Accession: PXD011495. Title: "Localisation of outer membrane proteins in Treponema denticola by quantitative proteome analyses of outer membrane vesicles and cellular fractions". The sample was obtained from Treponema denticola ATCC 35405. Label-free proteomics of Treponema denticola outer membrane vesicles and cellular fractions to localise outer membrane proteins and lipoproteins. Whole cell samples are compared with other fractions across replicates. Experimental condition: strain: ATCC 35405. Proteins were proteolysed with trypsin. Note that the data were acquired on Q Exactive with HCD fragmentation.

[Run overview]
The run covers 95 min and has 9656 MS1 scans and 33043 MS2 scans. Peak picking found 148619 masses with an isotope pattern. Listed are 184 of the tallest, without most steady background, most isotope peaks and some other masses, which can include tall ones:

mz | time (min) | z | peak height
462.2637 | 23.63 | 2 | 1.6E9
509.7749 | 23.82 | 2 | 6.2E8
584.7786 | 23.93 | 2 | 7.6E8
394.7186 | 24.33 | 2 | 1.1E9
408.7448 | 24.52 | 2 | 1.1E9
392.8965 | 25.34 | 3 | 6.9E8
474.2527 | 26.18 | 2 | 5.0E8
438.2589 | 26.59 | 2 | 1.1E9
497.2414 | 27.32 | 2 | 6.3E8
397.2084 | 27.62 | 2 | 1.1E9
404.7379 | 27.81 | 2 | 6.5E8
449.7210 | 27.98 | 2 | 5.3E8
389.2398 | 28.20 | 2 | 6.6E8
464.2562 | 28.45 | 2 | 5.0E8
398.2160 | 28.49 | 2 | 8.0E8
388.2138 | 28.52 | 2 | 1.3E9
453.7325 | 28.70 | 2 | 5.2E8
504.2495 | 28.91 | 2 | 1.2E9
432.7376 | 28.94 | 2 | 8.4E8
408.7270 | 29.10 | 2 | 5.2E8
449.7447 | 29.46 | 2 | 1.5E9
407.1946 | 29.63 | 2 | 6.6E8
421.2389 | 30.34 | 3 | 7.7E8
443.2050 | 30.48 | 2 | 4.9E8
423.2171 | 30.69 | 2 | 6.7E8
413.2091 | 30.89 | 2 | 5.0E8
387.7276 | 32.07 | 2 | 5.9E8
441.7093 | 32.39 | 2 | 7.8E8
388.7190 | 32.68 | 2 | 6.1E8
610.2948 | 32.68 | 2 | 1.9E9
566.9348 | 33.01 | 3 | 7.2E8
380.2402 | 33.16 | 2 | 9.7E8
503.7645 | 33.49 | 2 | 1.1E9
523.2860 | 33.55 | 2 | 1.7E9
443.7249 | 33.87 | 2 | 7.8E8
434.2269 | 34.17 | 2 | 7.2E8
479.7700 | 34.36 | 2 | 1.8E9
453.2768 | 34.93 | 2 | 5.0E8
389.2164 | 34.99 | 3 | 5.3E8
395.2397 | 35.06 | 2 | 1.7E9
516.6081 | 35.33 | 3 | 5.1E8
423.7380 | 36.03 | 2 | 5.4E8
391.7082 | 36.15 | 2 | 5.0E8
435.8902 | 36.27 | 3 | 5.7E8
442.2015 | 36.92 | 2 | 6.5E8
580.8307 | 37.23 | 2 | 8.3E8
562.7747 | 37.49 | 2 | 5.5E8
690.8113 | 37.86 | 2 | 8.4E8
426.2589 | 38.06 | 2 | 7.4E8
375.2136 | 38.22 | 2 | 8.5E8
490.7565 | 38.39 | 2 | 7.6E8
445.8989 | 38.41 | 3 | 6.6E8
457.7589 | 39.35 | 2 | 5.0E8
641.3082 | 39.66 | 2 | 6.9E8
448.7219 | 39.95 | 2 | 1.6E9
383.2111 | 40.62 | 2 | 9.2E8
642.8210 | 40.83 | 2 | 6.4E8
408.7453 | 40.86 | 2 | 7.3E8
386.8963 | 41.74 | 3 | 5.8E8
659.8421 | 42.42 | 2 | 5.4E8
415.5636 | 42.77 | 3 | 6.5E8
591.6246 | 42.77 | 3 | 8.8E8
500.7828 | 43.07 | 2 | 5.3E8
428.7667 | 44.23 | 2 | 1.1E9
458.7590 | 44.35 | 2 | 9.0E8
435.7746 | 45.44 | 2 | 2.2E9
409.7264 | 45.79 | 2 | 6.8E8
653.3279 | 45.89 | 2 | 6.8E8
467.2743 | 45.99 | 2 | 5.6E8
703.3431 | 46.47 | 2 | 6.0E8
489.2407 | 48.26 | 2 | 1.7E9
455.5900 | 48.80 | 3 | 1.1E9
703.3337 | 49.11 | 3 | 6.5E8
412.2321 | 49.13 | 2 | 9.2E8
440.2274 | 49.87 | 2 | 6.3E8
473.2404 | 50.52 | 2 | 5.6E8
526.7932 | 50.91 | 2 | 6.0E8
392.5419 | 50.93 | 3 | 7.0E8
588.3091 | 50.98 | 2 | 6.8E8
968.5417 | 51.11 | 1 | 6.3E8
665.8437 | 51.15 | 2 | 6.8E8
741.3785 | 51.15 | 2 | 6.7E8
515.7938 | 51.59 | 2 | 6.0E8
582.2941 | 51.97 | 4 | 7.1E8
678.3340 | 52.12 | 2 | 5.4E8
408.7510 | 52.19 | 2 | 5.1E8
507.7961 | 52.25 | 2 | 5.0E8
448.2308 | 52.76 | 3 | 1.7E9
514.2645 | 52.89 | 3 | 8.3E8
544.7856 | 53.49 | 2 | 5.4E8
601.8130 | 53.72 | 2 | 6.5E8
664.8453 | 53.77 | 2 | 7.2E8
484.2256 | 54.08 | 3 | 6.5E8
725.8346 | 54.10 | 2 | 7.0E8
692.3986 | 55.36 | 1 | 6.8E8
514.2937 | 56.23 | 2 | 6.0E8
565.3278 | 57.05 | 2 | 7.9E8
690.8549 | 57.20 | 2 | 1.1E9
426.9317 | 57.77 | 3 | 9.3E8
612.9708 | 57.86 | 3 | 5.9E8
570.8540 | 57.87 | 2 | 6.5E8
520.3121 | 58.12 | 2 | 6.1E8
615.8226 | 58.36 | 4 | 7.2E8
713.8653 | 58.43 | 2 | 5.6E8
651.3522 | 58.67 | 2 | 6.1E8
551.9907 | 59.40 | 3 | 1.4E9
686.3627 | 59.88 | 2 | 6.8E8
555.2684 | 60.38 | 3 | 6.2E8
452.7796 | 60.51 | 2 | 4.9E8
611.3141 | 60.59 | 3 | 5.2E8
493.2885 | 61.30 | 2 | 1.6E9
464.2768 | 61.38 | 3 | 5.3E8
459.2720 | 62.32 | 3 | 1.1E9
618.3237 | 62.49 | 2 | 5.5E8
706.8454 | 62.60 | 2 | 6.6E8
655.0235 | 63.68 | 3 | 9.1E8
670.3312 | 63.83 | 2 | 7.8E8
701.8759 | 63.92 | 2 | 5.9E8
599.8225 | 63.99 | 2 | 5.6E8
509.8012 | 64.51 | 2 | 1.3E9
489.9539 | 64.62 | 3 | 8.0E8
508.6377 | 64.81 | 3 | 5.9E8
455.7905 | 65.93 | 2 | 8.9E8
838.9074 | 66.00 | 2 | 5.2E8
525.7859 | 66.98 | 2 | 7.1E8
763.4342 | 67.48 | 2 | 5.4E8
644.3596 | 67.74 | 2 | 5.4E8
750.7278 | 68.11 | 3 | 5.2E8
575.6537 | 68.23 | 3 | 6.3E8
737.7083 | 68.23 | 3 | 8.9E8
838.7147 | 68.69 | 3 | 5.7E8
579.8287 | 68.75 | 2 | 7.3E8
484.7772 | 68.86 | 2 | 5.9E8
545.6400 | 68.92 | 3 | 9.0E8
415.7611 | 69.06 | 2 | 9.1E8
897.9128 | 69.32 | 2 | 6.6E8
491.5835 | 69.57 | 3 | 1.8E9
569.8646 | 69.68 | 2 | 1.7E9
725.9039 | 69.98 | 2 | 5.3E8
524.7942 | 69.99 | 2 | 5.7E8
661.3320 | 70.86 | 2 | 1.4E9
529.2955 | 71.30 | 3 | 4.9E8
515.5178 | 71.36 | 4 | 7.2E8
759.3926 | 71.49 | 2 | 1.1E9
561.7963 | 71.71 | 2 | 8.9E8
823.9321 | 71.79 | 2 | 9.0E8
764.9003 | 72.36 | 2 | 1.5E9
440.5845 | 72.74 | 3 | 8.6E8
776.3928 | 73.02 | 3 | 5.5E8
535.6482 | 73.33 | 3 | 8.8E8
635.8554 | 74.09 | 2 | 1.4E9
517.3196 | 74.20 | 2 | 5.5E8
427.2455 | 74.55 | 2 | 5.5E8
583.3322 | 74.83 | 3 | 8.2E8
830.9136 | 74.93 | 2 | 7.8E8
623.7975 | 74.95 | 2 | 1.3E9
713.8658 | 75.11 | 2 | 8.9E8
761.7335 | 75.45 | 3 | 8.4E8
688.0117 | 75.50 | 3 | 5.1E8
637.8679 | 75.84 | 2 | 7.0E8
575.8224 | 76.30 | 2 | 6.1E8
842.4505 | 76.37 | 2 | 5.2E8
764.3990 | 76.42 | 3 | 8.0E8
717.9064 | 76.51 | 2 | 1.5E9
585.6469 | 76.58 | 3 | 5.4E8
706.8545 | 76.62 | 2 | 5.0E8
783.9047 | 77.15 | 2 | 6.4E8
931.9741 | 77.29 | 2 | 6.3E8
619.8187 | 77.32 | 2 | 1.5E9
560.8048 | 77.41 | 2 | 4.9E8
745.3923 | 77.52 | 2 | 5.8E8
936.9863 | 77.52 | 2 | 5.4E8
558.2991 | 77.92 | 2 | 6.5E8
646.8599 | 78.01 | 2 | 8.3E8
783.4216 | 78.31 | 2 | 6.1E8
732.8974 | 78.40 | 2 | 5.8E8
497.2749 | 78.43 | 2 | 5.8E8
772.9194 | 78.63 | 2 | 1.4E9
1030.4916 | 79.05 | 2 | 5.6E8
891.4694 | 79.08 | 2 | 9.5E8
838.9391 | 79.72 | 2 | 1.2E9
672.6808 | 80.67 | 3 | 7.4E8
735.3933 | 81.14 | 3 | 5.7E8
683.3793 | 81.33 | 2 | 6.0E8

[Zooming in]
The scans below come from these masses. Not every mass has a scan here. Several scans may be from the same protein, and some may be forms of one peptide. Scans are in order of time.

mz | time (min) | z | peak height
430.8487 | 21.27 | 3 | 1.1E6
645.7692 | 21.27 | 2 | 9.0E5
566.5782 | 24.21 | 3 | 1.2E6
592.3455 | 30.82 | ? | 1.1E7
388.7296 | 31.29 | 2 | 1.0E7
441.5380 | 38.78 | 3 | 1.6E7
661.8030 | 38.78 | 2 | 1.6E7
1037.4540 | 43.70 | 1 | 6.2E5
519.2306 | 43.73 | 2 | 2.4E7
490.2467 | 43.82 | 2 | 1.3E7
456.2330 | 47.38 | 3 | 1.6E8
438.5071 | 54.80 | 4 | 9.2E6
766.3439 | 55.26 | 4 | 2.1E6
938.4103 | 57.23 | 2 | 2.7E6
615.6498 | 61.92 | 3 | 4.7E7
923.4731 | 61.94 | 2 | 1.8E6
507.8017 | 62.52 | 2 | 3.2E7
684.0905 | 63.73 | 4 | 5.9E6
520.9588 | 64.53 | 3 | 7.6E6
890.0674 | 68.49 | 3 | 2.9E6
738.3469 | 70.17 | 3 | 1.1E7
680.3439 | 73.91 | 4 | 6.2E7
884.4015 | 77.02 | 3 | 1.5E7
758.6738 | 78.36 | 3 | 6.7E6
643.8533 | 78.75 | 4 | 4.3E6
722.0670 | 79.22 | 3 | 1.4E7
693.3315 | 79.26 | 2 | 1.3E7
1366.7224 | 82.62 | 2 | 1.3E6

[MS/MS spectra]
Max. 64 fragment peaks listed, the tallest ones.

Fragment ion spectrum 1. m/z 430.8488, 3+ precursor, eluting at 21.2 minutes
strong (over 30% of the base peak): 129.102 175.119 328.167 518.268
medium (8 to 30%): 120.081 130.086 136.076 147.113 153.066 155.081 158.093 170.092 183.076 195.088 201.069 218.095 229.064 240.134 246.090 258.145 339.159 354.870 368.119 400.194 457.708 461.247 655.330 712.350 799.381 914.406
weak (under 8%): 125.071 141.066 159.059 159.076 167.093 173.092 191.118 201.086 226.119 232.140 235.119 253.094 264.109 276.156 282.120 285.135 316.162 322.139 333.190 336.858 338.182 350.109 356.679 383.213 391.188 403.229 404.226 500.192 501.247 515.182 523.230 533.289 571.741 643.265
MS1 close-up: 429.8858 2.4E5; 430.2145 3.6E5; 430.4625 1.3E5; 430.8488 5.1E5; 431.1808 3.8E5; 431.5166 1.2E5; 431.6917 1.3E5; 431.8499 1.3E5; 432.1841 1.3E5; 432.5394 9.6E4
Proposed peptide: MNMDSGHGGATGR [very high, 99%]
From: Protease II (ptrB, Q73KS7)
Labelled peaks:
141.066  int. TG-H2O
155.081  int. AT-H2O
158.093  y1-NH3
159.076  int. TG
167.093  int. GH-CO
173.092  int. AT
175.119  y1
195.088  int. GH
218.095  a2
229.064  b2-NH3
232.140  y2
246.090  b2
264.109  int. SGH-H2O
282.120  int. SGH
316.162  y3-NH3
328.167  y7^2
333.190  y3
356.679  y8^2
391.188  y9-H2O^2
400.194  y9^2
404.226  y4
457.708  y10^2
461.247  y5
518.268  y6
523.230  y11^2
571.741  y12-NH3^2
655.330  y7
712.350  y8
799.381  y9
914.406  y10

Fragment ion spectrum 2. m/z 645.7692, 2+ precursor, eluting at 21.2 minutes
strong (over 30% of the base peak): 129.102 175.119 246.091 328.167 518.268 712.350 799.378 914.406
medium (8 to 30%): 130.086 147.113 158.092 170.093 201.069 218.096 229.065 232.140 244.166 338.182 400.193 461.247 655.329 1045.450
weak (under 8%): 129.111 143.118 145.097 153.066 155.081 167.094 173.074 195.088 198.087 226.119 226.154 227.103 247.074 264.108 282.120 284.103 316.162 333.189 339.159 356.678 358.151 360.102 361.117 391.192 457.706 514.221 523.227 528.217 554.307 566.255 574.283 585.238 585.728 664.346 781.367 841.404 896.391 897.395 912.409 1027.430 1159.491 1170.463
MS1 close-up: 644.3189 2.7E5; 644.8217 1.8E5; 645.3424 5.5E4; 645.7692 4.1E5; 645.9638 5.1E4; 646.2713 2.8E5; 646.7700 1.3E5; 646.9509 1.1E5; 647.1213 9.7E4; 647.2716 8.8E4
The same neutral mass as scan 1, at another charge and at about the same time. The peaks in common include that scan's y7^2, y8, y8^2, y9, y9^2, y10, y10^2 and y11^2.
Proposed peptide: MNMDSGHGGATGR [very high, 99%]
From: Protease II (ptrB, Q73KS7)
Labelled peaks:
158.092  y1-NH3
167.094  int. GH-CO
175.119  y1
195.088  int. GH
218.096  a2
229.065  b2-NH3
232.140  y2
246.091  b2
247.074  int. MD
264.108  int. SGH-H2O
282.120  int. SGH
316.162  y3-NH3
328.167  y7^2
333.189  y3
356.678  y8^2
360.102  b3-NH3
361.117  int. NMD
391.192  y9-H2O^2
400.193  y9^2
457.706  y10^2
461.247  y5
514.221  y11-H2O^2
518.268  y6
523.227  y11^2
655.329  y7
712.350  y8
781.367  y9-H2O
799.378  y9
896.391  y10-H2O
914.406  y10
1027.430  y11-H2O
1045.450  y11
1159.491  y12

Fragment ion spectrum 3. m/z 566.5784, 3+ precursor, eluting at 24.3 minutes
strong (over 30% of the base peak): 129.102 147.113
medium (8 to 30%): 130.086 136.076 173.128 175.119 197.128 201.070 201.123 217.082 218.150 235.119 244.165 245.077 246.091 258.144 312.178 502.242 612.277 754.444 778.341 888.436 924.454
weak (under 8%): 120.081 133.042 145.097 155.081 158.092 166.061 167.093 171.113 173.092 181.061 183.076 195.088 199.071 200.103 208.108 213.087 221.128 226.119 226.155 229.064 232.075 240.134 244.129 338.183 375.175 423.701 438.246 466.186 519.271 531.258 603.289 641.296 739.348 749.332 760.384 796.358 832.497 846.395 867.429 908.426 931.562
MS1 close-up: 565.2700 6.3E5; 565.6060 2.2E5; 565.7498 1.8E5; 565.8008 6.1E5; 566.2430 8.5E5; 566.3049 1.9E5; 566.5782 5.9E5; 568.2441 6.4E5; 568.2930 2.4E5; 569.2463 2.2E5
Proposed peptide: MNMDSGHGGATGRYDK with an M+1 precursor [high, 90%]
From: Protease II (ptrB, Q73KS7)
Labelled peaks:
129.102  y1-H2O
130.086  y1-NH3
136.076  imm. Y
147.113  y1
229.064  b2-NH3
244.129  y2-H2O
246.091  b2
531.258  y10^2
603.289  y12^2
867.429  y8
924.454  y9

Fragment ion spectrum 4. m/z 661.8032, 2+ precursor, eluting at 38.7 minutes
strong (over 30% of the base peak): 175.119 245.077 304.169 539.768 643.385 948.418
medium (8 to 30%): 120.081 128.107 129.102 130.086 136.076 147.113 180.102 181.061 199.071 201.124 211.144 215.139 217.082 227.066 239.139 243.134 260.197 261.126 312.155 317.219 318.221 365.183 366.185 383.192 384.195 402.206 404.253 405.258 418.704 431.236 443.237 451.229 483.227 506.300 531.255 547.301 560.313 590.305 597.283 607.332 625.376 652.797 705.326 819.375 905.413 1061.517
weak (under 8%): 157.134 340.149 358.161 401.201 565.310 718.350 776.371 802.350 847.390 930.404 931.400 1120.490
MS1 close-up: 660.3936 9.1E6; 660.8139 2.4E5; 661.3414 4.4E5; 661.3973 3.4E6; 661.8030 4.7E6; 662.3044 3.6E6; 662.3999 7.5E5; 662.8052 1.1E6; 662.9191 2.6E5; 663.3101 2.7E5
Proposed peptide: EDIENDFRER [high, 95%]
From: Nucleotidyl transferase domain-containing protein (TDE_0603, Q73Q41)
Labelled peaks:
120.081  imm. F
175.119  y1
215.139  int. IE-CO
217.082  a2
227.066  b2-H2O
243.134  int. IE
245.077  b2
340.149  b3-H2O
358.161  b3
418.704  y6^2
443.237  y3-NH3
483.227  y7^2
531.255  y8-NH3^2
539.768  y8^2
590.305  y4-NH3
597.283  y9^2
607.332  y4
652.797  prec-H2O^2
705.326  y5-NH3
819.375  y6-NH3
948.418  y7-NH3

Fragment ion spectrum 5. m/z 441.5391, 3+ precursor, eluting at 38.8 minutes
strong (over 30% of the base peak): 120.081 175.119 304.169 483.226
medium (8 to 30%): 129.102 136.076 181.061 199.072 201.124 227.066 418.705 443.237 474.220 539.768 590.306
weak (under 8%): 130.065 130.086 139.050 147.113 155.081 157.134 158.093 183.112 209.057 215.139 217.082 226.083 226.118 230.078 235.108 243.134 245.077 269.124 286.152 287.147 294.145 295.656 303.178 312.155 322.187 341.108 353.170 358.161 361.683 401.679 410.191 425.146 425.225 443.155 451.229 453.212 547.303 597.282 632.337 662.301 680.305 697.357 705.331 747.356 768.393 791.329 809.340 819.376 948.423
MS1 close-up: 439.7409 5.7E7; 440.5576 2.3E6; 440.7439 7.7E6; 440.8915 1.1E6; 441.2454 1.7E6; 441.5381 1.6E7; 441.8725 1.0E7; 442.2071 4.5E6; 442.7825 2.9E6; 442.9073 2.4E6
The same neutral mass as scan 4, at another charge and at about the same time. Shared peaks include that scan's b2, b3, y1, y6^2, y7^2, y8^2 and y9^2.
Proposed peptide: EDIENDFRER [very high, 99%]
From: Nucleotidyl transferase domain-containing protein (TDE_0603, Q73Q41)
Labelled peaks:
120.081  imm. F
158.093  y1-NH3
175.119  y1
215.139  int. IE-CO
217.082  a2
227.066  b2-H2O
230.078  int. ND
243.134  int. IE
245.077  b2
286.152  y2-H2O
295.656  y4-NH3^2
304.169  y4^2
353.170  y5-NH3^2
358.161  b3
361.683  y5^2
410.191  y6-NH3^2
418.705  y6^2
443.237  y3-NH3
474.220  y7-H2O^2
483.226  y7^2
539.768  y8^2
590.306  y4-NH3
597.282  y9^2
705.331  y5-NH3
819.376  y6-NH3
948.423  y7-NH3

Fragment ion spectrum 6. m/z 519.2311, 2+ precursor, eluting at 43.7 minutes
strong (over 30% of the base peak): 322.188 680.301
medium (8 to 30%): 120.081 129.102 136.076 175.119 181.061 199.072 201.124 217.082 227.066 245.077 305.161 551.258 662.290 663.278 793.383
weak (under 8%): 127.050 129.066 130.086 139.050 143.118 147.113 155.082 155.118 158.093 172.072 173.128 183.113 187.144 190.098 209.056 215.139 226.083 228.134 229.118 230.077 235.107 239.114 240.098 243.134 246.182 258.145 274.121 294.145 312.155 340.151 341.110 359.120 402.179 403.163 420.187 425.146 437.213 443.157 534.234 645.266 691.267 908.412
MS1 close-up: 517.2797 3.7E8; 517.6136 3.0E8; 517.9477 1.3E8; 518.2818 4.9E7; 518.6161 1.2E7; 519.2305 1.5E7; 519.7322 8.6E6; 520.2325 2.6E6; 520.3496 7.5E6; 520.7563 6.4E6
Relative to scan 4, this peptide measures about 285.14 Da lighter. Shared peaks include scan 4's b2 and y1. Moved by the same mass: that scan's y4 to 322.188 (y2 here).
Proposed peptide: EDIENDFR [very high, 99%]
From: Nucleotidyl transferase domain-containing protein (TDE_0603, Q73Q41)
Labelled peaks:
120.081  imm. F
158.093  y1-NH3
175.119  y1
201.124  int. DI-CO
215.139  int. IE-CO
217.082  a2
227.066  b2-H2O
229.118  int. DI
230.077  int. ND
243.134  int. IE
245.077  b2
305.161  y2-NH3
322.188  y2
340.151  b3-H2O
341.110  int. END-H2O
359.120  int. END
420.187  y3-NH3
437.213  y3
534.234  y4-NH3
551.258  y4
662.290  y5-H2O
663.278  y5-NH3
680.301  y5
793.383  y6
908.412  y7

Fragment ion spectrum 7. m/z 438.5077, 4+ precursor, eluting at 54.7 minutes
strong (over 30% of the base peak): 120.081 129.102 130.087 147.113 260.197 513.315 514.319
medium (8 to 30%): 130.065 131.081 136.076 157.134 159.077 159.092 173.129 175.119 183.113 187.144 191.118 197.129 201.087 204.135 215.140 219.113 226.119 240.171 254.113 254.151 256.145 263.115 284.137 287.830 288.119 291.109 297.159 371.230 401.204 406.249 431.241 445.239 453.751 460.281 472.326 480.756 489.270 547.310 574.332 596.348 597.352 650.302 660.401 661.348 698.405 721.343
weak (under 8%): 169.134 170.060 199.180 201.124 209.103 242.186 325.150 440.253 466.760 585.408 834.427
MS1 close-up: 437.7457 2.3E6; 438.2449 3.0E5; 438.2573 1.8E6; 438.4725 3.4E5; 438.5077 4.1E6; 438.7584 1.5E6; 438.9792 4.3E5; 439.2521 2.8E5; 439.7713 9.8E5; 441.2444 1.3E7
Proposed peptide: KKPWGTAHAILSAELK with an M+1 precursor [very high, 99%]
From: Nucleotidyl transferase domain-containing protein (TDE_0603, Q73Q41)
Labelled peaks:
129.102  b2^2
130.087  y1-NH3
147.113  y1
159.092  imm. W
240.171  b2-NH3
242.186  y2-H2O
260.197  y2
288.119  int. SAE
371.230  y3-H2O
401.204  int. LSAE
445.239  b8-NH3^2
453.751  b8^2
460.281  y4
480.756  b9-NH3^2
489.270  b9^2
547.310  y5
597.352  b5
650.302  int. PWGTAH
698.405  b6

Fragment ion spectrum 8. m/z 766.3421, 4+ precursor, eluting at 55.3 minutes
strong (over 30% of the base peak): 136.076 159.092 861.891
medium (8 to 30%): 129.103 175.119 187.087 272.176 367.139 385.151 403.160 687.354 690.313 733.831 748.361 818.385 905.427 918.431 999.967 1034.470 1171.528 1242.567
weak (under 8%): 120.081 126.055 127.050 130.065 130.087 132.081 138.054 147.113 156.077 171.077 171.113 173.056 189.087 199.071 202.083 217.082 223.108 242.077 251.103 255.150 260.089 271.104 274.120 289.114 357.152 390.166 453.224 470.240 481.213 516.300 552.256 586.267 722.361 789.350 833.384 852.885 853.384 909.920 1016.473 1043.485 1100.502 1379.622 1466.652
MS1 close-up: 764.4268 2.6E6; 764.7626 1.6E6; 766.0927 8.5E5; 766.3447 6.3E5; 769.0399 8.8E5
Proposed peptide: ESWIGDSSNSYLGAQSHAHESMGNGGNLR with an M+1 precursor [very high, 98%]
From: ParB/Sulfiredoxin domain-containing protein (TDE_1418, Q73MT9)
Labelled peaks:
136.076  imm. Y
159.092  imm. W
171.113  int. IG
173.056  int. GD
175.119  y1
189.087  a2
199.071  b2-H2O
202.083  int. SN
217.082  b2
223.108  int. SY-CO
242.077  int. GDS-H2O
251.103  int. SY
260.089  int. GDS
271.104  int. SSN-H2O
274.120  int. SW
289.114  int. SSN
385.151  b3-H2O
403.160  b3
586.267  y11^2
687.354  y7
690.313  y13^2
733.831  y14^2
789.350  y15-NH3^2
818.385  y8
833.384  y16^2
852.885  y17-H2O^2
853.384  y17-NH3^2
861.891  y17^2
905.427  y9
909.920  y18-NH3^2
918.431  y18^2
999.967  y19^2
1034.470  y10
1043.485  y20^2
1100.502  y21^2
1171.528  y11
1242.567  y12
1379.622  y13
1466.652  y14

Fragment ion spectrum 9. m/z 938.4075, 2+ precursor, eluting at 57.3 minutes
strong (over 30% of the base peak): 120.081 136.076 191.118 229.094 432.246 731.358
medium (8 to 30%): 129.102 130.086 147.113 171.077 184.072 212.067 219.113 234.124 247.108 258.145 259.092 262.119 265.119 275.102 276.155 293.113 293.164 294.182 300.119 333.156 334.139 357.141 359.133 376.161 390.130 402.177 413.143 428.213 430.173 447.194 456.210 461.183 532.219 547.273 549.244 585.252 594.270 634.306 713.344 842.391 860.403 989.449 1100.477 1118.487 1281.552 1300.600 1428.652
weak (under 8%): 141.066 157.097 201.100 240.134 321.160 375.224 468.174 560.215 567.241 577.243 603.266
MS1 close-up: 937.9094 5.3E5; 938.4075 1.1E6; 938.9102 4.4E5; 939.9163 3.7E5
Proposed peptide: AFNNFYEEEPSDGVEK with an M+1 precursor [very high, 99%]
From: ParB/Sulfiredoxin domain-containing protein (TDE_1418, Q73MT9)
Labelled peaks:
120.081  imm. F
129.102  y1-H2O
130.086  y1-NH3
136.076  imm. Y
147.113  y1
157.097  int. GV
191.118  a2
201.100  b2-H2O
219.113  b2
229.094  int. NN
234.124  int. FN-CO
258.145  y2-H2O
259.092  int. EE
262.119  int. FN
265.119  int. YE-CO
275.102  int. YE-H2O
276.155  y2
293.113  int. YE
300.119  int. PSD
333.156  b3
357.141  int. PSDG
375.224  y3
376.161  int. FNN
430.173  b4-NH3
432.246  y4
456.210  int. PSDGV
547.273  y5
577.243  b5-NH3
585.252  int. PSDGVE
594.270  b5
634.306  y6
713.344  y7-H2O
731.358  y7
842.391  y8-H2O
860.403  y8
989.449  y9
1100.477  y10-H2O
1118.487  y10
1281.552  y11

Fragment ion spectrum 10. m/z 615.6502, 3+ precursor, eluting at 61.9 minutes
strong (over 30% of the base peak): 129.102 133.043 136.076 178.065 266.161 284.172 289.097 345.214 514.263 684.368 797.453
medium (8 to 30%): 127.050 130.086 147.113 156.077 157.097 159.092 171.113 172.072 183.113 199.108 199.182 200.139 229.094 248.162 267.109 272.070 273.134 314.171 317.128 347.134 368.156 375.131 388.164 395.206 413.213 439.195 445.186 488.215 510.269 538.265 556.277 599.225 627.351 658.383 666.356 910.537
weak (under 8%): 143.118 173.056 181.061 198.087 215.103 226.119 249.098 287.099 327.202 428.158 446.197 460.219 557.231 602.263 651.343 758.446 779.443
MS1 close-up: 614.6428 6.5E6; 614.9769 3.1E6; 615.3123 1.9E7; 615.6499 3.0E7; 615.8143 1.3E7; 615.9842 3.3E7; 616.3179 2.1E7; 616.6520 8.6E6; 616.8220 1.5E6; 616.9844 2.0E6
Proposed peptide: GVC[Carbamidomethyl]QVGNGYLIGITEHK [very high, 99%]
From: Nucleotidyl transferase domain-containing protein (TDE_0603, Q73Q41)
Labelled peaks:
129.102  a2
130.086  y1-NH3
133.043  imm. C(cam)
136.076  imm. Y
143.118  int. IG-CO
147.113  y1
157.097  b2
171.113  int. IG
172.072  int. GN
229.094  int. GNG
249.098  int. EH-H2O
266.161  y2-H2O
267.109  int. EH
284.172  y2
289.097  int. C[Carbamidomethyl]Q
317.128  b3
368.156  int. TEH
388.164  int. VC[Carbamidomethyl]Q
395.206  y3-H2O
413.213  y3
428.158  b4-NH3
445.186  b4
514.263  y4
627.351  y5
651.343  y12^2
666.356  y6-H2O
684.368  y6
779.443  y7-H2O
797.453  y7
910.537  y8

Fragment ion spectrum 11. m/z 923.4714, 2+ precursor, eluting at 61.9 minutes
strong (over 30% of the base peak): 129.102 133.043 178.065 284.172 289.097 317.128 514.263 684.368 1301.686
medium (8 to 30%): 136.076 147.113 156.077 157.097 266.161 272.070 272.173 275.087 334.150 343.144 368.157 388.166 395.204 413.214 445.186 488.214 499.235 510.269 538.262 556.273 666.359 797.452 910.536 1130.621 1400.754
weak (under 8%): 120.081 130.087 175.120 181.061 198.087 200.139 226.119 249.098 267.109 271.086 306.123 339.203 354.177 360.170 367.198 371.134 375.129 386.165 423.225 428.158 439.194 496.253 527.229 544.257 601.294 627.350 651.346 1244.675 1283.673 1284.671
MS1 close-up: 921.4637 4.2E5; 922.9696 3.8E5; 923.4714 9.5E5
Proposed peptide: GVC[Carbamidomethyl]QVGNGYLIGITEHK with an M+1 precursor [very high, 99%]
From: Nucleotidyl transferase domain-containing protein (TDE_0603, Q73Q41)
Labelled peaks:
129.102  a2
130.087  y1-NH3
133.043  imm. C(cam)
136.076  imm. Y
147.113  y1
157.097  b2
249.098  int. EH-H2O
266.161  y2-H2O
267.109  int. EH
284.172  y2
289.097  int. C[Carbamidomethyl]Q
317.128  b3
368.157  int. TEH
388.166  int. VC[Carbamidomethyl]Q
395.204  y3-H2O
413.214  y3
428.158  b4-NH3
445.186  b4
496.253  y4-H2O
514.263  y4
527.229  b5-NH3
544.257  b5
627.350  y5
651.346  y12^2
666.359  y6-H2O
684.368  y6
797.452  y7
910.536  y8
1130.621  y10
1244.675  y11
1283.673  y12-H2O
1284.671  y12-NH3
1301.686  y12
1400.754  y13

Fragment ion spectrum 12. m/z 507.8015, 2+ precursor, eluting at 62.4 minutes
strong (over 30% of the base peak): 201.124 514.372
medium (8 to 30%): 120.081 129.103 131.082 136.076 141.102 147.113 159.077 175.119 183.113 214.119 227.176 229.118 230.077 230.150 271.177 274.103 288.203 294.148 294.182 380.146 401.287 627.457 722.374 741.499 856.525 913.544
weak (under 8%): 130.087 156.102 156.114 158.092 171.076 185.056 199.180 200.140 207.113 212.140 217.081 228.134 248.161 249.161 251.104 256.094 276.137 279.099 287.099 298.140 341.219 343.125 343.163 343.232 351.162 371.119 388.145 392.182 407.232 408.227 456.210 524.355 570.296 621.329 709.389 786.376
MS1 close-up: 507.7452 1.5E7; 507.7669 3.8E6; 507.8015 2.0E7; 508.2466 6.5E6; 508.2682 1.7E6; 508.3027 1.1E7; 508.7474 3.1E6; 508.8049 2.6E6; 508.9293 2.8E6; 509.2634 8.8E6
Proposed peptide: TGDNILILR [very high, 99%]
From: Protease II (ptrB, Q73KS7)
Labelled peaks:
131.082  a2
158.092  y1-NH3
159.077  b2
175.119  y1
256.094  b3-H2O
271.177  y2-NH3
274.103  b3
287.099  int. GDN
288.203  y2
341.219  int. NIL
343.163  int. DNI
371.119  b4-NH3
388.145  b4
401.287  y3
514.372  y4
627.457  y5
709.389  b7-H2O
741.499  y6
856.525  y7
913.544  y8

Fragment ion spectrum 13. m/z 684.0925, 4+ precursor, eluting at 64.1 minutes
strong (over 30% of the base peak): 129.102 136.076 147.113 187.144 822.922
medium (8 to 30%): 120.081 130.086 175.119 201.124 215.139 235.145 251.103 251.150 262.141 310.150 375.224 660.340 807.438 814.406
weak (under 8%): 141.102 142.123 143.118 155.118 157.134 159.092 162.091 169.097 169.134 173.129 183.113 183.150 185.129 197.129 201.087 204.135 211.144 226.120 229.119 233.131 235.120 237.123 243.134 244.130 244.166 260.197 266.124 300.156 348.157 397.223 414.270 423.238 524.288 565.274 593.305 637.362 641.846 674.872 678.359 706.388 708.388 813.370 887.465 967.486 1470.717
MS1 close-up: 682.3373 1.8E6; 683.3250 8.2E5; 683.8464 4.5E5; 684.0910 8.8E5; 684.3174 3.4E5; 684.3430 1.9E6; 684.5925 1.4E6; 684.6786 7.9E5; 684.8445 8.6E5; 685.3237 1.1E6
Proposed peptide: TIATHLSTLSNDSTEHAM[Oxidation]VGYILDK [high, 90%]
From: Nucleotidyl transferase domain-containing protein (TDE_0603, Q73Q41)
Labelled peaks:
129.102  y1-H2O
130.086  y1-NH3
136.076  imm. Y
147.113  y1
187.144  a2
197.129  b2-H2O
215.139  b2
244.130  y2-H2O
262.141  y2
310.150  int. ATH
375.224  y3
423.238  int. IATH
524.288  b5
637.362  b6
706.388  b7-H2O
708.388  y6
807.438  b8-H2O

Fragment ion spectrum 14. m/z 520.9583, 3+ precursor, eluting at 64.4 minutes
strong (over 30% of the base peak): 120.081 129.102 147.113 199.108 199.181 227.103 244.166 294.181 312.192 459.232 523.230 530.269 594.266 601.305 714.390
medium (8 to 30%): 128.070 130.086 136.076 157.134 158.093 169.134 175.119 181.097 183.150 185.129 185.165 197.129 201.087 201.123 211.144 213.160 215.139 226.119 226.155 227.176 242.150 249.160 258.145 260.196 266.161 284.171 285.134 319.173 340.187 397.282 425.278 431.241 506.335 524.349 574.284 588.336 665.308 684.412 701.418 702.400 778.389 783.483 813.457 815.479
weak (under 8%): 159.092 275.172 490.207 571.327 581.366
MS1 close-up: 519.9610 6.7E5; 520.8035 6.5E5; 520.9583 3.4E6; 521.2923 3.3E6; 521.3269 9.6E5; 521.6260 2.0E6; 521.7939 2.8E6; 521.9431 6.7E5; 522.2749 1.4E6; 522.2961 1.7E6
Proposed peptide: MKPTLLVLAAGM[Oxidation]GSR [high, 90%]
From: Nucleotidyl transferase domain-containing protein (TDE_0603, Q73Q41)
Labelled peaks:
158.093  y1-NH3
175.119  y1
319.173  y3
459.232  y5-CH4SO
523.230  y5
530.269  y6-CH4SO
571.327  b5
594.266  y6
601.305  y7-CH4SO
665.308  y7
684.412  b6
714.390  y8-CH4SO
778.389  y8
783.483  b7
813.457  y9-CH4SO

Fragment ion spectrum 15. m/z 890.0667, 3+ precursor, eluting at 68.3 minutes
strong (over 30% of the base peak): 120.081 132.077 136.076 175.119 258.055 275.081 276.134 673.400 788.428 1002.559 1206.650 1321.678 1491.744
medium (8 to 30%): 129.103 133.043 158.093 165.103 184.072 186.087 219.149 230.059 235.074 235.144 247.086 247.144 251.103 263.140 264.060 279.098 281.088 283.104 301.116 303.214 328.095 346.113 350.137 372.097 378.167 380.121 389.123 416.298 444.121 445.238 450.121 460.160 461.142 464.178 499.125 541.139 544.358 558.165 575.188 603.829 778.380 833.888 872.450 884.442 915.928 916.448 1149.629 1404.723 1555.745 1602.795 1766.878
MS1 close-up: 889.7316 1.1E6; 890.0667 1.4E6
Proposed peptide: NC[Carbamidomethyl]NADYVFQSM[Oxidation]DGFLTDEQIKR with an M+1 precursor [very high, 99%]
From: Nucleotidyl transferase domain-containing protein (TDE_0603, Q73Q41)
Labelled peaks:
120.081  imm. F
133.043  imm. C(cam)
136.076  imm. Y
158.093  y1-NH3
175.119  y1
186.087  int. NA
219.149  int. VF-CO
235.074  int. SM[Oxidation]
235.144  int. YV-CO
247.086  a2
247.144  int. VF
251.103  int. DY-CO
258.055  b2-NH3
263.140  int. YV
275.081  b2
276.134  int. FQ
279.098  int. DY
301.116  int. NAD
303.214  y2
350.137  int. ADY
372.097  b3-NH3
378.167  int. DYV
389.123  b3
416.298  y3
445.238  y7^2
460.160  b4
461.142  int. C[Carbamidomethyl]NAD
464.178  int. NADY
544.358  y4
558.165  b5-NH3
575.188  b5
603.829  y10^2
673.400  y5
778.380  y13^2
788.428  y6
833.888  y14-NH3^2
872.450  y7-NH3
1002.559  y8
1149.629  y9
1206.650  y10
1321.678  y11
1491.744  y13-CH4SO
1555.745  y13
1766.878  y15-CH4SO

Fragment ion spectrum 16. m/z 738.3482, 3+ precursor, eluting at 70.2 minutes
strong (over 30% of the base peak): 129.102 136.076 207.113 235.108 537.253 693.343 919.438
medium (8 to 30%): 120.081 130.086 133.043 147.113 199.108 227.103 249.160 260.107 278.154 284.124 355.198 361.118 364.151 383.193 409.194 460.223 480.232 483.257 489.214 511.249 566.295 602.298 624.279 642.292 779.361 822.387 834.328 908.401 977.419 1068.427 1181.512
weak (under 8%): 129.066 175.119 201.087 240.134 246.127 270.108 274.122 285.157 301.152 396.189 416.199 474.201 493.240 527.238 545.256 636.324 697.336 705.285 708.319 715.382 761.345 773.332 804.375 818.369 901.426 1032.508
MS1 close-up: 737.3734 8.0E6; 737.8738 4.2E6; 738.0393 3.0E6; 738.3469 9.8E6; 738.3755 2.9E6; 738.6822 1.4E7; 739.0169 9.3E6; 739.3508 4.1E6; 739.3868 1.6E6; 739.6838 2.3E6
Proposed peptide: YAESEKAEC[Carbamidomethyl]LLPEGVGAMMK [very high, 99%]
From: Nucleotidyl transferase domain-containing protein (TDE_0603, Q73Q41)
Labelled peaks:
129.066  int. GA
129.102  y1-H2O
130.086  y1-NH3
133.043  imm. C(cam)
136.076  imm. Y
147.113  y1
199.108  int. PE-CO
201.087  int. AE
207.113  a2
227.103  int. PE
235.108  b2
246.127  int. C[Carbamidomethyl]L-CO
260.107  int. GAM
274.122  int. C[Carbamidomethyl]L
278.154  y2
284.124  int. PEG
285.157  int. GVGA
361.118  int. AEC[Carbamidomethyl]
364.151  b3
383.193  int. PEGV
409.194  y3
460.223  y9^2
474.201  int. AEC[Carbamidomethyl]L
480.232  y4
489.214  int. KAEC[Carbamidomethyl]
511.249  int. PEGVGA
537.253  y5
636.324  y6
693.343  y7
708.319  b6
761.345  b7-H2O
779.361  b7
804.375  y8-H2O
822.387  y8
901.426  y9-H2O
908.401  b8
919.438  y9
1068.427  b9
1181.512  b10

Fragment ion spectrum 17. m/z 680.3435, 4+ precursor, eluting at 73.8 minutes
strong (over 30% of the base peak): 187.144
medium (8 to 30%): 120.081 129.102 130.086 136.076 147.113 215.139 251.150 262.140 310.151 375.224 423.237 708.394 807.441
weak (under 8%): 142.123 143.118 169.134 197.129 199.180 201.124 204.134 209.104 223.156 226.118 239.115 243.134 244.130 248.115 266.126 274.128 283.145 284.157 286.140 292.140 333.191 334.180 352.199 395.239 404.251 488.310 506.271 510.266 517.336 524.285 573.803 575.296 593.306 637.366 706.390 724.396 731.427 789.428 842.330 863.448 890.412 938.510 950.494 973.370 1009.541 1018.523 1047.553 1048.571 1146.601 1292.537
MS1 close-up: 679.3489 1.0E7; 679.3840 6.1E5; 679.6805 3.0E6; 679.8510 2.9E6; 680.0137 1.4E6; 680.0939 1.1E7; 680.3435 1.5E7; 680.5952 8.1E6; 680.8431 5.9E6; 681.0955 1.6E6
Proposed peptide: TIATHLSTLSNDSTEHAMVGYILDK with an M+1 precursor [very high, 99%]
From: Nucleotidyl transferase domain-containing protein (TDE_0603, Q73Q41)
Labelled peaks:
129.102  y1-H2O
130.086  y1-NH3
136.076  imm. Y
147.113  y1
187.144  a2
197.129  b2-H2O
201.124  int. LS
209.104  int. HA
215.139  b2
223.156  int. HL-CO
239.115  int. TH
244.130  y2-H2O
251.150  int. HL
262.140  y2
292.140  int. ATH-H2O
310.151  int. ATH
352.199  int. THL
375.224  y3
423.237  int. IATH
488.310  y4
506.271  b5-H2O
524.285  b5
573.803  y10^2
637.366  b6
706.390  b7-H2O
708.394  y6
724.396  b7
807.441  b8-H2O
938.510  y8
1009.541  y9
1146.601  y10

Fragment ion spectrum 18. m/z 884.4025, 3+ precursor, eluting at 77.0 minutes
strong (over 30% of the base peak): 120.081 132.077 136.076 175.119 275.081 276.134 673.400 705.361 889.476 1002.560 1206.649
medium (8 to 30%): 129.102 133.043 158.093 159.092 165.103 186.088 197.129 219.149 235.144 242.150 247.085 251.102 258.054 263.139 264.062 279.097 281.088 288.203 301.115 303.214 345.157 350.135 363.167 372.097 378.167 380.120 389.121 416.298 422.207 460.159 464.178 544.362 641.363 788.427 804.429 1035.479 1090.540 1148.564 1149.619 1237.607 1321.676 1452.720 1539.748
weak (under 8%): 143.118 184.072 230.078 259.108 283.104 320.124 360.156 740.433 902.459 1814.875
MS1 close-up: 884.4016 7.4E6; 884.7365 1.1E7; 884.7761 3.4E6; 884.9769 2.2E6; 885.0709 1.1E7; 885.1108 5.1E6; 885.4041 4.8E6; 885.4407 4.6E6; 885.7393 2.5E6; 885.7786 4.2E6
Proposed peptide: NC[Carbamidomethyl]NADYVFQSMDGFLTDEQIKR [very high, 99%]
From: Nucleotidyl transferase domain-containing protein (TDE_0603, Q73Q41)
Labelled peaks:
120.081  imm. F
133.043  imm. C(cam)
136.076  imm. Y
158.093  y1-NH3
175.119  y1
186.088  int. NA
235.144  int. YV-CO
242.150  int. QI
247.085  a2
251.102  int. DY-CO
258.054  b2-NH3
263.139  int. YV
275.081  b2
276.134  int. FQ
279.097  int. DY
301.115  int. NAD
303.214  y2
320.124  int. DGF
345.157  int. FQS-H2O
350.135  int. ADY
363.167  int. FQS
372.097  b3-NH3
378.167  int. DYV
389.121  b3
416.298  y3
460.159  b4
464.178  int. NADY
544.362  y4
673.400  y5
788.427  y6
889.476  y7
1002.560  y8
1149.619  y9
1206.649  y10
1321.676  y11
1452.720  y12
1539.748  y13
1814.875  y15

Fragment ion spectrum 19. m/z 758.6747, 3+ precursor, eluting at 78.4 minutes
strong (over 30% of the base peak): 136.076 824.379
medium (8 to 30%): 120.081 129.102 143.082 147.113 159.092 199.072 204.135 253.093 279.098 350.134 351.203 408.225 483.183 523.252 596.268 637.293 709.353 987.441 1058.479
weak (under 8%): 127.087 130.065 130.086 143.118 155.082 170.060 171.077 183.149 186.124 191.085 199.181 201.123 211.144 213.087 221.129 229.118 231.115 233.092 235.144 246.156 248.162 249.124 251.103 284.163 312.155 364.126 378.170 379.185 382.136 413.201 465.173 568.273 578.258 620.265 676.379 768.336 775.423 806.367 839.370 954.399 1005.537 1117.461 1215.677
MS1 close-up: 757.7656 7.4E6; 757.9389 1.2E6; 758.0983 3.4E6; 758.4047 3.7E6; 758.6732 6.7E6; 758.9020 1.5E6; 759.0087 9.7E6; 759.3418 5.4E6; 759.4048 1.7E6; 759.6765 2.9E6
Proposed peptide: HDETLLDYAVYDAMNN[Deamidated]GFGK [very high, 99%]
From: Nucleotidyl transferase domain-containing protein (TDE_0603, Q73Q41)
Labelled peaks:
120.081  imm. F
129.102  y1-H2O
130.086  y1-NH3
136.076  imm. Y
147.113  y1
186.124  y2-H2O
201.123  int. LD-CO
204.135  y2
229.118  int. LD
233.092  b4-H2O^2
251.103  int. DY-CO
253.093  b2
279.098  int. DY
350.134  int. DYA
351.203  y3
364.126  b3-H2O
382.136  b3
408.225  y4
465.173  b4-H2O
483.183  b4
523.252  y5
568.273  a5
578.258  b5-H2O
596.268  b5
620.265  y6-NH3
637.293  y6
709.353  b6
768.336  y7
806.367  b7-H2O
824.379  b7
839.370  y8
954.399  y9
987.441  b8
1058.479  b9
1117.461  y10

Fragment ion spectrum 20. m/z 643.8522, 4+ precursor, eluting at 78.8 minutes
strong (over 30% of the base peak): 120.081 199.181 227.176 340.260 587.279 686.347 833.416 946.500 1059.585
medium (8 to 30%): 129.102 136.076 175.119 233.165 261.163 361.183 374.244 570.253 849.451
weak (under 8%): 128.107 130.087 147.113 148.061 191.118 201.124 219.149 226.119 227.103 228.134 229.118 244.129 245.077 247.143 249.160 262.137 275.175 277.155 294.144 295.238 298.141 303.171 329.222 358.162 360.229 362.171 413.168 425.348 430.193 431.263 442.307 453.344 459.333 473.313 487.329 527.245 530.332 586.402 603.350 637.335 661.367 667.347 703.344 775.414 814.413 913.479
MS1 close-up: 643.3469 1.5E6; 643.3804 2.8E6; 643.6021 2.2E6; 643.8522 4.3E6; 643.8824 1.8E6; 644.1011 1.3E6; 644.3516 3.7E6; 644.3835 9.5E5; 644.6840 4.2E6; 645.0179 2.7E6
Proposed peptide: YDKIKDIAFEQAFILNMVGINK with an M+2 precursor [high, 90%]
From: Protease II (ptrB, Q73KS7)
Labelled peaks:
120.081  imm. F
129.102  y1-H2O
130.087  y1-NH3
136.076  imm. Y
147.113  y1
244.129  y2-NH3
374.244  y3
431.263  y4
530.332  y5
637.335  b16^3
661.367  y6
667.347  b11-H2O^2
703.344  b12-NH3^2
775.414  y7
946.500  b16-H2O^2

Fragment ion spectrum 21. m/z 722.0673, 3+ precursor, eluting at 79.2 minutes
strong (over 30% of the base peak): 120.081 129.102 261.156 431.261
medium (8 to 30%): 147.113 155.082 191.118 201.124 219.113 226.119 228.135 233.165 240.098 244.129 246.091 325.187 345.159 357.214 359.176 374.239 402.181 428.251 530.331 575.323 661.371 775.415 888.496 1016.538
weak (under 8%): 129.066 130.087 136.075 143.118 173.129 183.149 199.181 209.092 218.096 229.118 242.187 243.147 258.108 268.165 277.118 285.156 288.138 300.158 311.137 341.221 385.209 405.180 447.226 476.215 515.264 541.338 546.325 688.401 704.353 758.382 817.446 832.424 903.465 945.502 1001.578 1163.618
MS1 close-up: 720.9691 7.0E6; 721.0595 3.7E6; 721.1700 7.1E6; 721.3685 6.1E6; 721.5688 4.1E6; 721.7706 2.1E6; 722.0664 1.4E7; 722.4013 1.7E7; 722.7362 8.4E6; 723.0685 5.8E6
Proposed peptide: IKDIAFEQAFILNMVGINK [very high, 99%]
From: Protease II (ptrB, Q73KS7)
Labelled peaks:
120.081  imm. F
129.102  y1-H2O
130.087  y1-NH3
147.113  y1
191.118  int. AF-CO
201.124  int. DI-CO
218.096  int. NM-CO
219.113  int. AF
228.135  int. LN
229.118  int. DI
240.098  int. EQ-H2O
242.187  b2
243.147  y2-H2O
244.129  y2-NH3
246.091  int. NM
258.108  int. EQ
261.156  y2
277.118  int. FE
285.156  int. GIN
288.138  int. MVG
300.158  int. DIA
341.221  int. ILN
345.159  int. NMV
357.214  b3
359.176  int. LNM
374.239  y3
402.181  int. NMVG
405.180  int. FEQ
428.251  int. KDIA
431.261  y4
447.226  int. DIAF
476.215  int. AFEQ
530.331  y5
541.338  b5
661.371  y6
688.401  b6
758.382  y7-NH3
775.415  y7
817.446  b7
888.496  y8
945.502  b8
1001.578  y9
1016.538  b9
1163.618  b10

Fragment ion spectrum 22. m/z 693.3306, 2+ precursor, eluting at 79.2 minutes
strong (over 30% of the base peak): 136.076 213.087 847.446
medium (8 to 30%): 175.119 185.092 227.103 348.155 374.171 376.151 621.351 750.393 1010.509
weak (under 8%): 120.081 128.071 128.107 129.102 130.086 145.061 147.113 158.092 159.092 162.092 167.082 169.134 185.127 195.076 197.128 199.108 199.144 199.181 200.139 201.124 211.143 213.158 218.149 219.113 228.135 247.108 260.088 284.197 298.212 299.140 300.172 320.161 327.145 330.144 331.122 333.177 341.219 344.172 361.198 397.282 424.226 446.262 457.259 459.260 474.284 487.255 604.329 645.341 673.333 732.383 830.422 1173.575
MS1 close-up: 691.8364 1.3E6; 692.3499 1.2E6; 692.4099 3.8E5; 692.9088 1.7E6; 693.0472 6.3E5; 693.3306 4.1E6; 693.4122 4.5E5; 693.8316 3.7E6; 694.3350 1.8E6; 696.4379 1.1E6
Proposed peptide: [Delta:H(2)C(2)]-EGYYPEFLWR [high, 90%]
From: Nucleotidyl transferase domain-containing protein (TDE_0603, Q73Q41)
Labelled peaks:
120.081  imm. F
128.071  a1
136.076  imm. Y
158.092  y1-NH3
159.092  imm. W
175.119  y1
185.092  a2
195.076  b2-H2O
199.108  int. PE-CO
213.087  b2
227.103  int. PE
300.172  int. LW
344.172  y2-NH3
348.155  a3
361.198  y2
374.171  int. PEF
376.151  b3
424.226  y6^2
457.259  y3-NH3
474.284  y3
487.255  int. PEFL
604.329  y4-NH3
621.351  y4
673.333  int. PEFLW
732.383  y5-H2O
750.393  y5
830.422  y6-NH3
847.446  y6
1010.509  y7
1173.575  y8

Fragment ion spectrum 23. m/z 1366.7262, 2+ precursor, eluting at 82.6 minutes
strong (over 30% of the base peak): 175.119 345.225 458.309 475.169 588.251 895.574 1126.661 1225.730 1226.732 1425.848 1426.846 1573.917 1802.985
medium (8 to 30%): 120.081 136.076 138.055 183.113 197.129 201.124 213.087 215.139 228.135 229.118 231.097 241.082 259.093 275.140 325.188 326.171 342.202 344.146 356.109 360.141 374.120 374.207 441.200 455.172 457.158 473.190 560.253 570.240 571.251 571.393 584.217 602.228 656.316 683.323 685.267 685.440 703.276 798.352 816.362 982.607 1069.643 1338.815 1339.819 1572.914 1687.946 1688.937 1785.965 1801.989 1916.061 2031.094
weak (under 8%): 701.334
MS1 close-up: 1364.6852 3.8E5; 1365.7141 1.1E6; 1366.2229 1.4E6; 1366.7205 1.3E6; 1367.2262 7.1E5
Proposed peptide: ITEEDLDIN[Deamidated]DFSIVGSSPLNILGIR with an M+1 precursor [low, 50%] / ITEEDLDINDFSIVGSSPLNILGIR with an M+2 precursor [very low, 35%]
The extra dalton could be deamidation or an isotope peak.
From: ParB/Sulfiredoxin domain-containing protein (TDE_1418, Q73MT9)
Labelled peaks under the best match:
120.081  imm. F
175.119  y1
183.113  int. SI-H2O
197.129  b2-H2O
201.124  int. SI
213.087  int. TE-H2O
215.139  b2
228.135  int. LN
229.118  int. DL
231.097  int. TE
241.082  int. EE-H2O
259.093  int. EE
325.188  int. PLN
326.171  b3-H2O
342.202  int. LDI
344.146  int. DLD
345.225  y3
356.109  int. EED-H2O
360.141  int. TEE
374.120  int. EED
458.309  y4
473.190  int. EDLD
475.169  int. TEED
560.253  a5
570.240  b5-H2O
571.393  y5
588.251  b5
683.323  b6-H2O
685.440  y6
701.334  b6
798.352  b7-H2O
816.362  b7
895.574  y8
982.607  y9
1069.643  y10
1126.661  y11
1225.730  y12
1226.732  y12 iso1
1338.815  y13
1339.819  y13 iso1
1425.848  y14
1426.846  y14 iso1
1572.914  y15
1573.917  y15 iso1
1687.946  y16
1688.937  y16 iso1
1802.985  y17
1916.061  y18
2031.094  y19

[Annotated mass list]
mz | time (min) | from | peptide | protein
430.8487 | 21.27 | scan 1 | MNMDSGHGGATGR | ptrB
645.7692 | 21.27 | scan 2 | MNMDSGHGGATGR | ptrB
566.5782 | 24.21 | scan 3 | MNMDSGHGGATGRYDK with an M+1 precursor | ptrB
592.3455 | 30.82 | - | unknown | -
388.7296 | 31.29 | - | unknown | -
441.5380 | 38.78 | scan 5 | EDIENDFRER | Nucleotidyl transferase domain-containing protein (Q73Q41)
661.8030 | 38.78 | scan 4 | EDIENDFRER | Nucleotidyl transferase domain-containing protein (Q73Q41)
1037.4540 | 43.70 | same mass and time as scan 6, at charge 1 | EDIENDFR | Nucleotidyl transferase domain-containing protein (Q73Q41)
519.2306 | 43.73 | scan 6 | EDIENDFR | Nucleotidyl transferase domain-containing protein (Q73Q41)
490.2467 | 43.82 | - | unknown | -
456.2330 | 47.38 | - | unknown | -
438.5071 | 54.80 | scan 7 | KKPWGTAHAILSAELK with an M+1 precursor | Nucleotidyl transferase domain-containing protein (Q73Q41)
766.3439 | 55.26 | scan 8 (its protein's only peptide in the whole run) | ESWIGDSSNSYLGAQSHAHESMGNGGNLR with an M+1 precursor | ParB/Sulfiredoxin domain-containing protein (Q73MT9) (rests on one peptide)
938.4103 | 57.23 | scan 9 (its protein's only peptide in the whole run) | AFNNFYEEEPSDGVEK with an M+1 precursor | ParB/Sulfiredoxin domain-containing protein (Q73MT9) (rests on one peptide)
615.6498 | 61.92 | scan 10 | GVC[Carbamidomethyl]QVGNGYLIGITEHK | Nucleotidyl transferase domain-containing protein (Q73Q41)
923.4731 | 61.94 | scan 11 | GVC[Carbamidomethyl]QVGNGYLIGITEHK with an M+1 precursor | Nucleotidyl transferase domain-containing protein (Q73Q41)
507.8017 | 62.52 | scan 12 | TGDNILILR | ptrB
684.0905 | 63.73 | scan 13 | TIATHLSTLSNDSTEHAM[Oxidation]VGYILDK | Nucleotidyl transferase domain-containing protein (Q73Q41)
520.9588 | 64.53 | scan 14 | MKPTLLVLAAGM[Oxidation]GSR | Nucleotidyl transferase domain-containing protein (Q73Q41)
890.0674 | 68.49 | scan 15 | NC[Carbamidomethyl]NADYVFQSM[Oxidation]DGFLTDEQIKR with an M+1 precursor | Nucleotidyl transferase domain-containing protein (Q73Q41)
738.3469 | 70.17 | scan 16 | YAESEKAEC[Carbamidomethyl]LLPEGVGAMMK | Nucleotidyl transferase domain-containing protein (Q73Q41)
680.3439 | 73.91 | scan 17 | TIATHLSTLSNDSTEHAMVGYILDK with an M+1 precursor | Nucleotidyl transferase domain-containing protein (Q73Q41)
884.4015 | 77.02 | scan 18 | NC[Carbamidomethyl]NADYVFQSMDGFLTDEQIKR | Nucleotidyl transferase domain-containing protein (Q73Q41)
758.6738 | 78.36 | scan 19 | HDETLLDYAVYDAMNN[Deamidated]GFGK | Nucleotidyl transferase domain-containing protein (Q73Q41)
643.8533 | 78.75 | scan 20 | YDKIKDIAFEQAFILNMVGINK with an M+2 precursor | ptrB
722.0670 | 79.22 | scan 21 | IKDIAFEQAFILNMVGINK | ptrB
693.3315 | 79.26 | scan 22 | [Delta:H(2)C(2)]-EGYYPEFLWR | Nucleotidyl transferase domain-containing protein (Q73Q41)
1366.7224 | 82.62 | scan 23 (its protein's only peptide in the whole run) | ITEEDLDIN[Deamidated]DFSIVGSSPLNILGIR with an M+1 precursor (uncertain) | ParB/Sulfiredoxin domain-containing protein (Q73MT9) (rests on one peptide)

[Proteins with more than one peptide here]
- Scans 1, 2, 3, 12, 20 and 21: 5 peptides of Protease II (ptrB, Q73KS7). These scans cover residues 642-685 of its 685 residues.
- Scans 4, 5, 6, 7, 10, 11, 13, 14, 15, 16, 17, 18, 19 and 22: 10 peptides of Nucleotidyl transferase domain-containing protein (TDE_0603, Q73Q41). These scans cover residues 1-15, 28-47, 54-63, 71-92, 97-112, 133-157, 168-184, 240-259 and 296-305 of its 305 residues.
- Scans 8, 9 and 23: 3 peptides of ParB/Sulfiredoxin domain-containing protein (TDE_1418, Q73MT9). These scans cover residues 46-61, 210-238 and 316-340 of its 460 residues.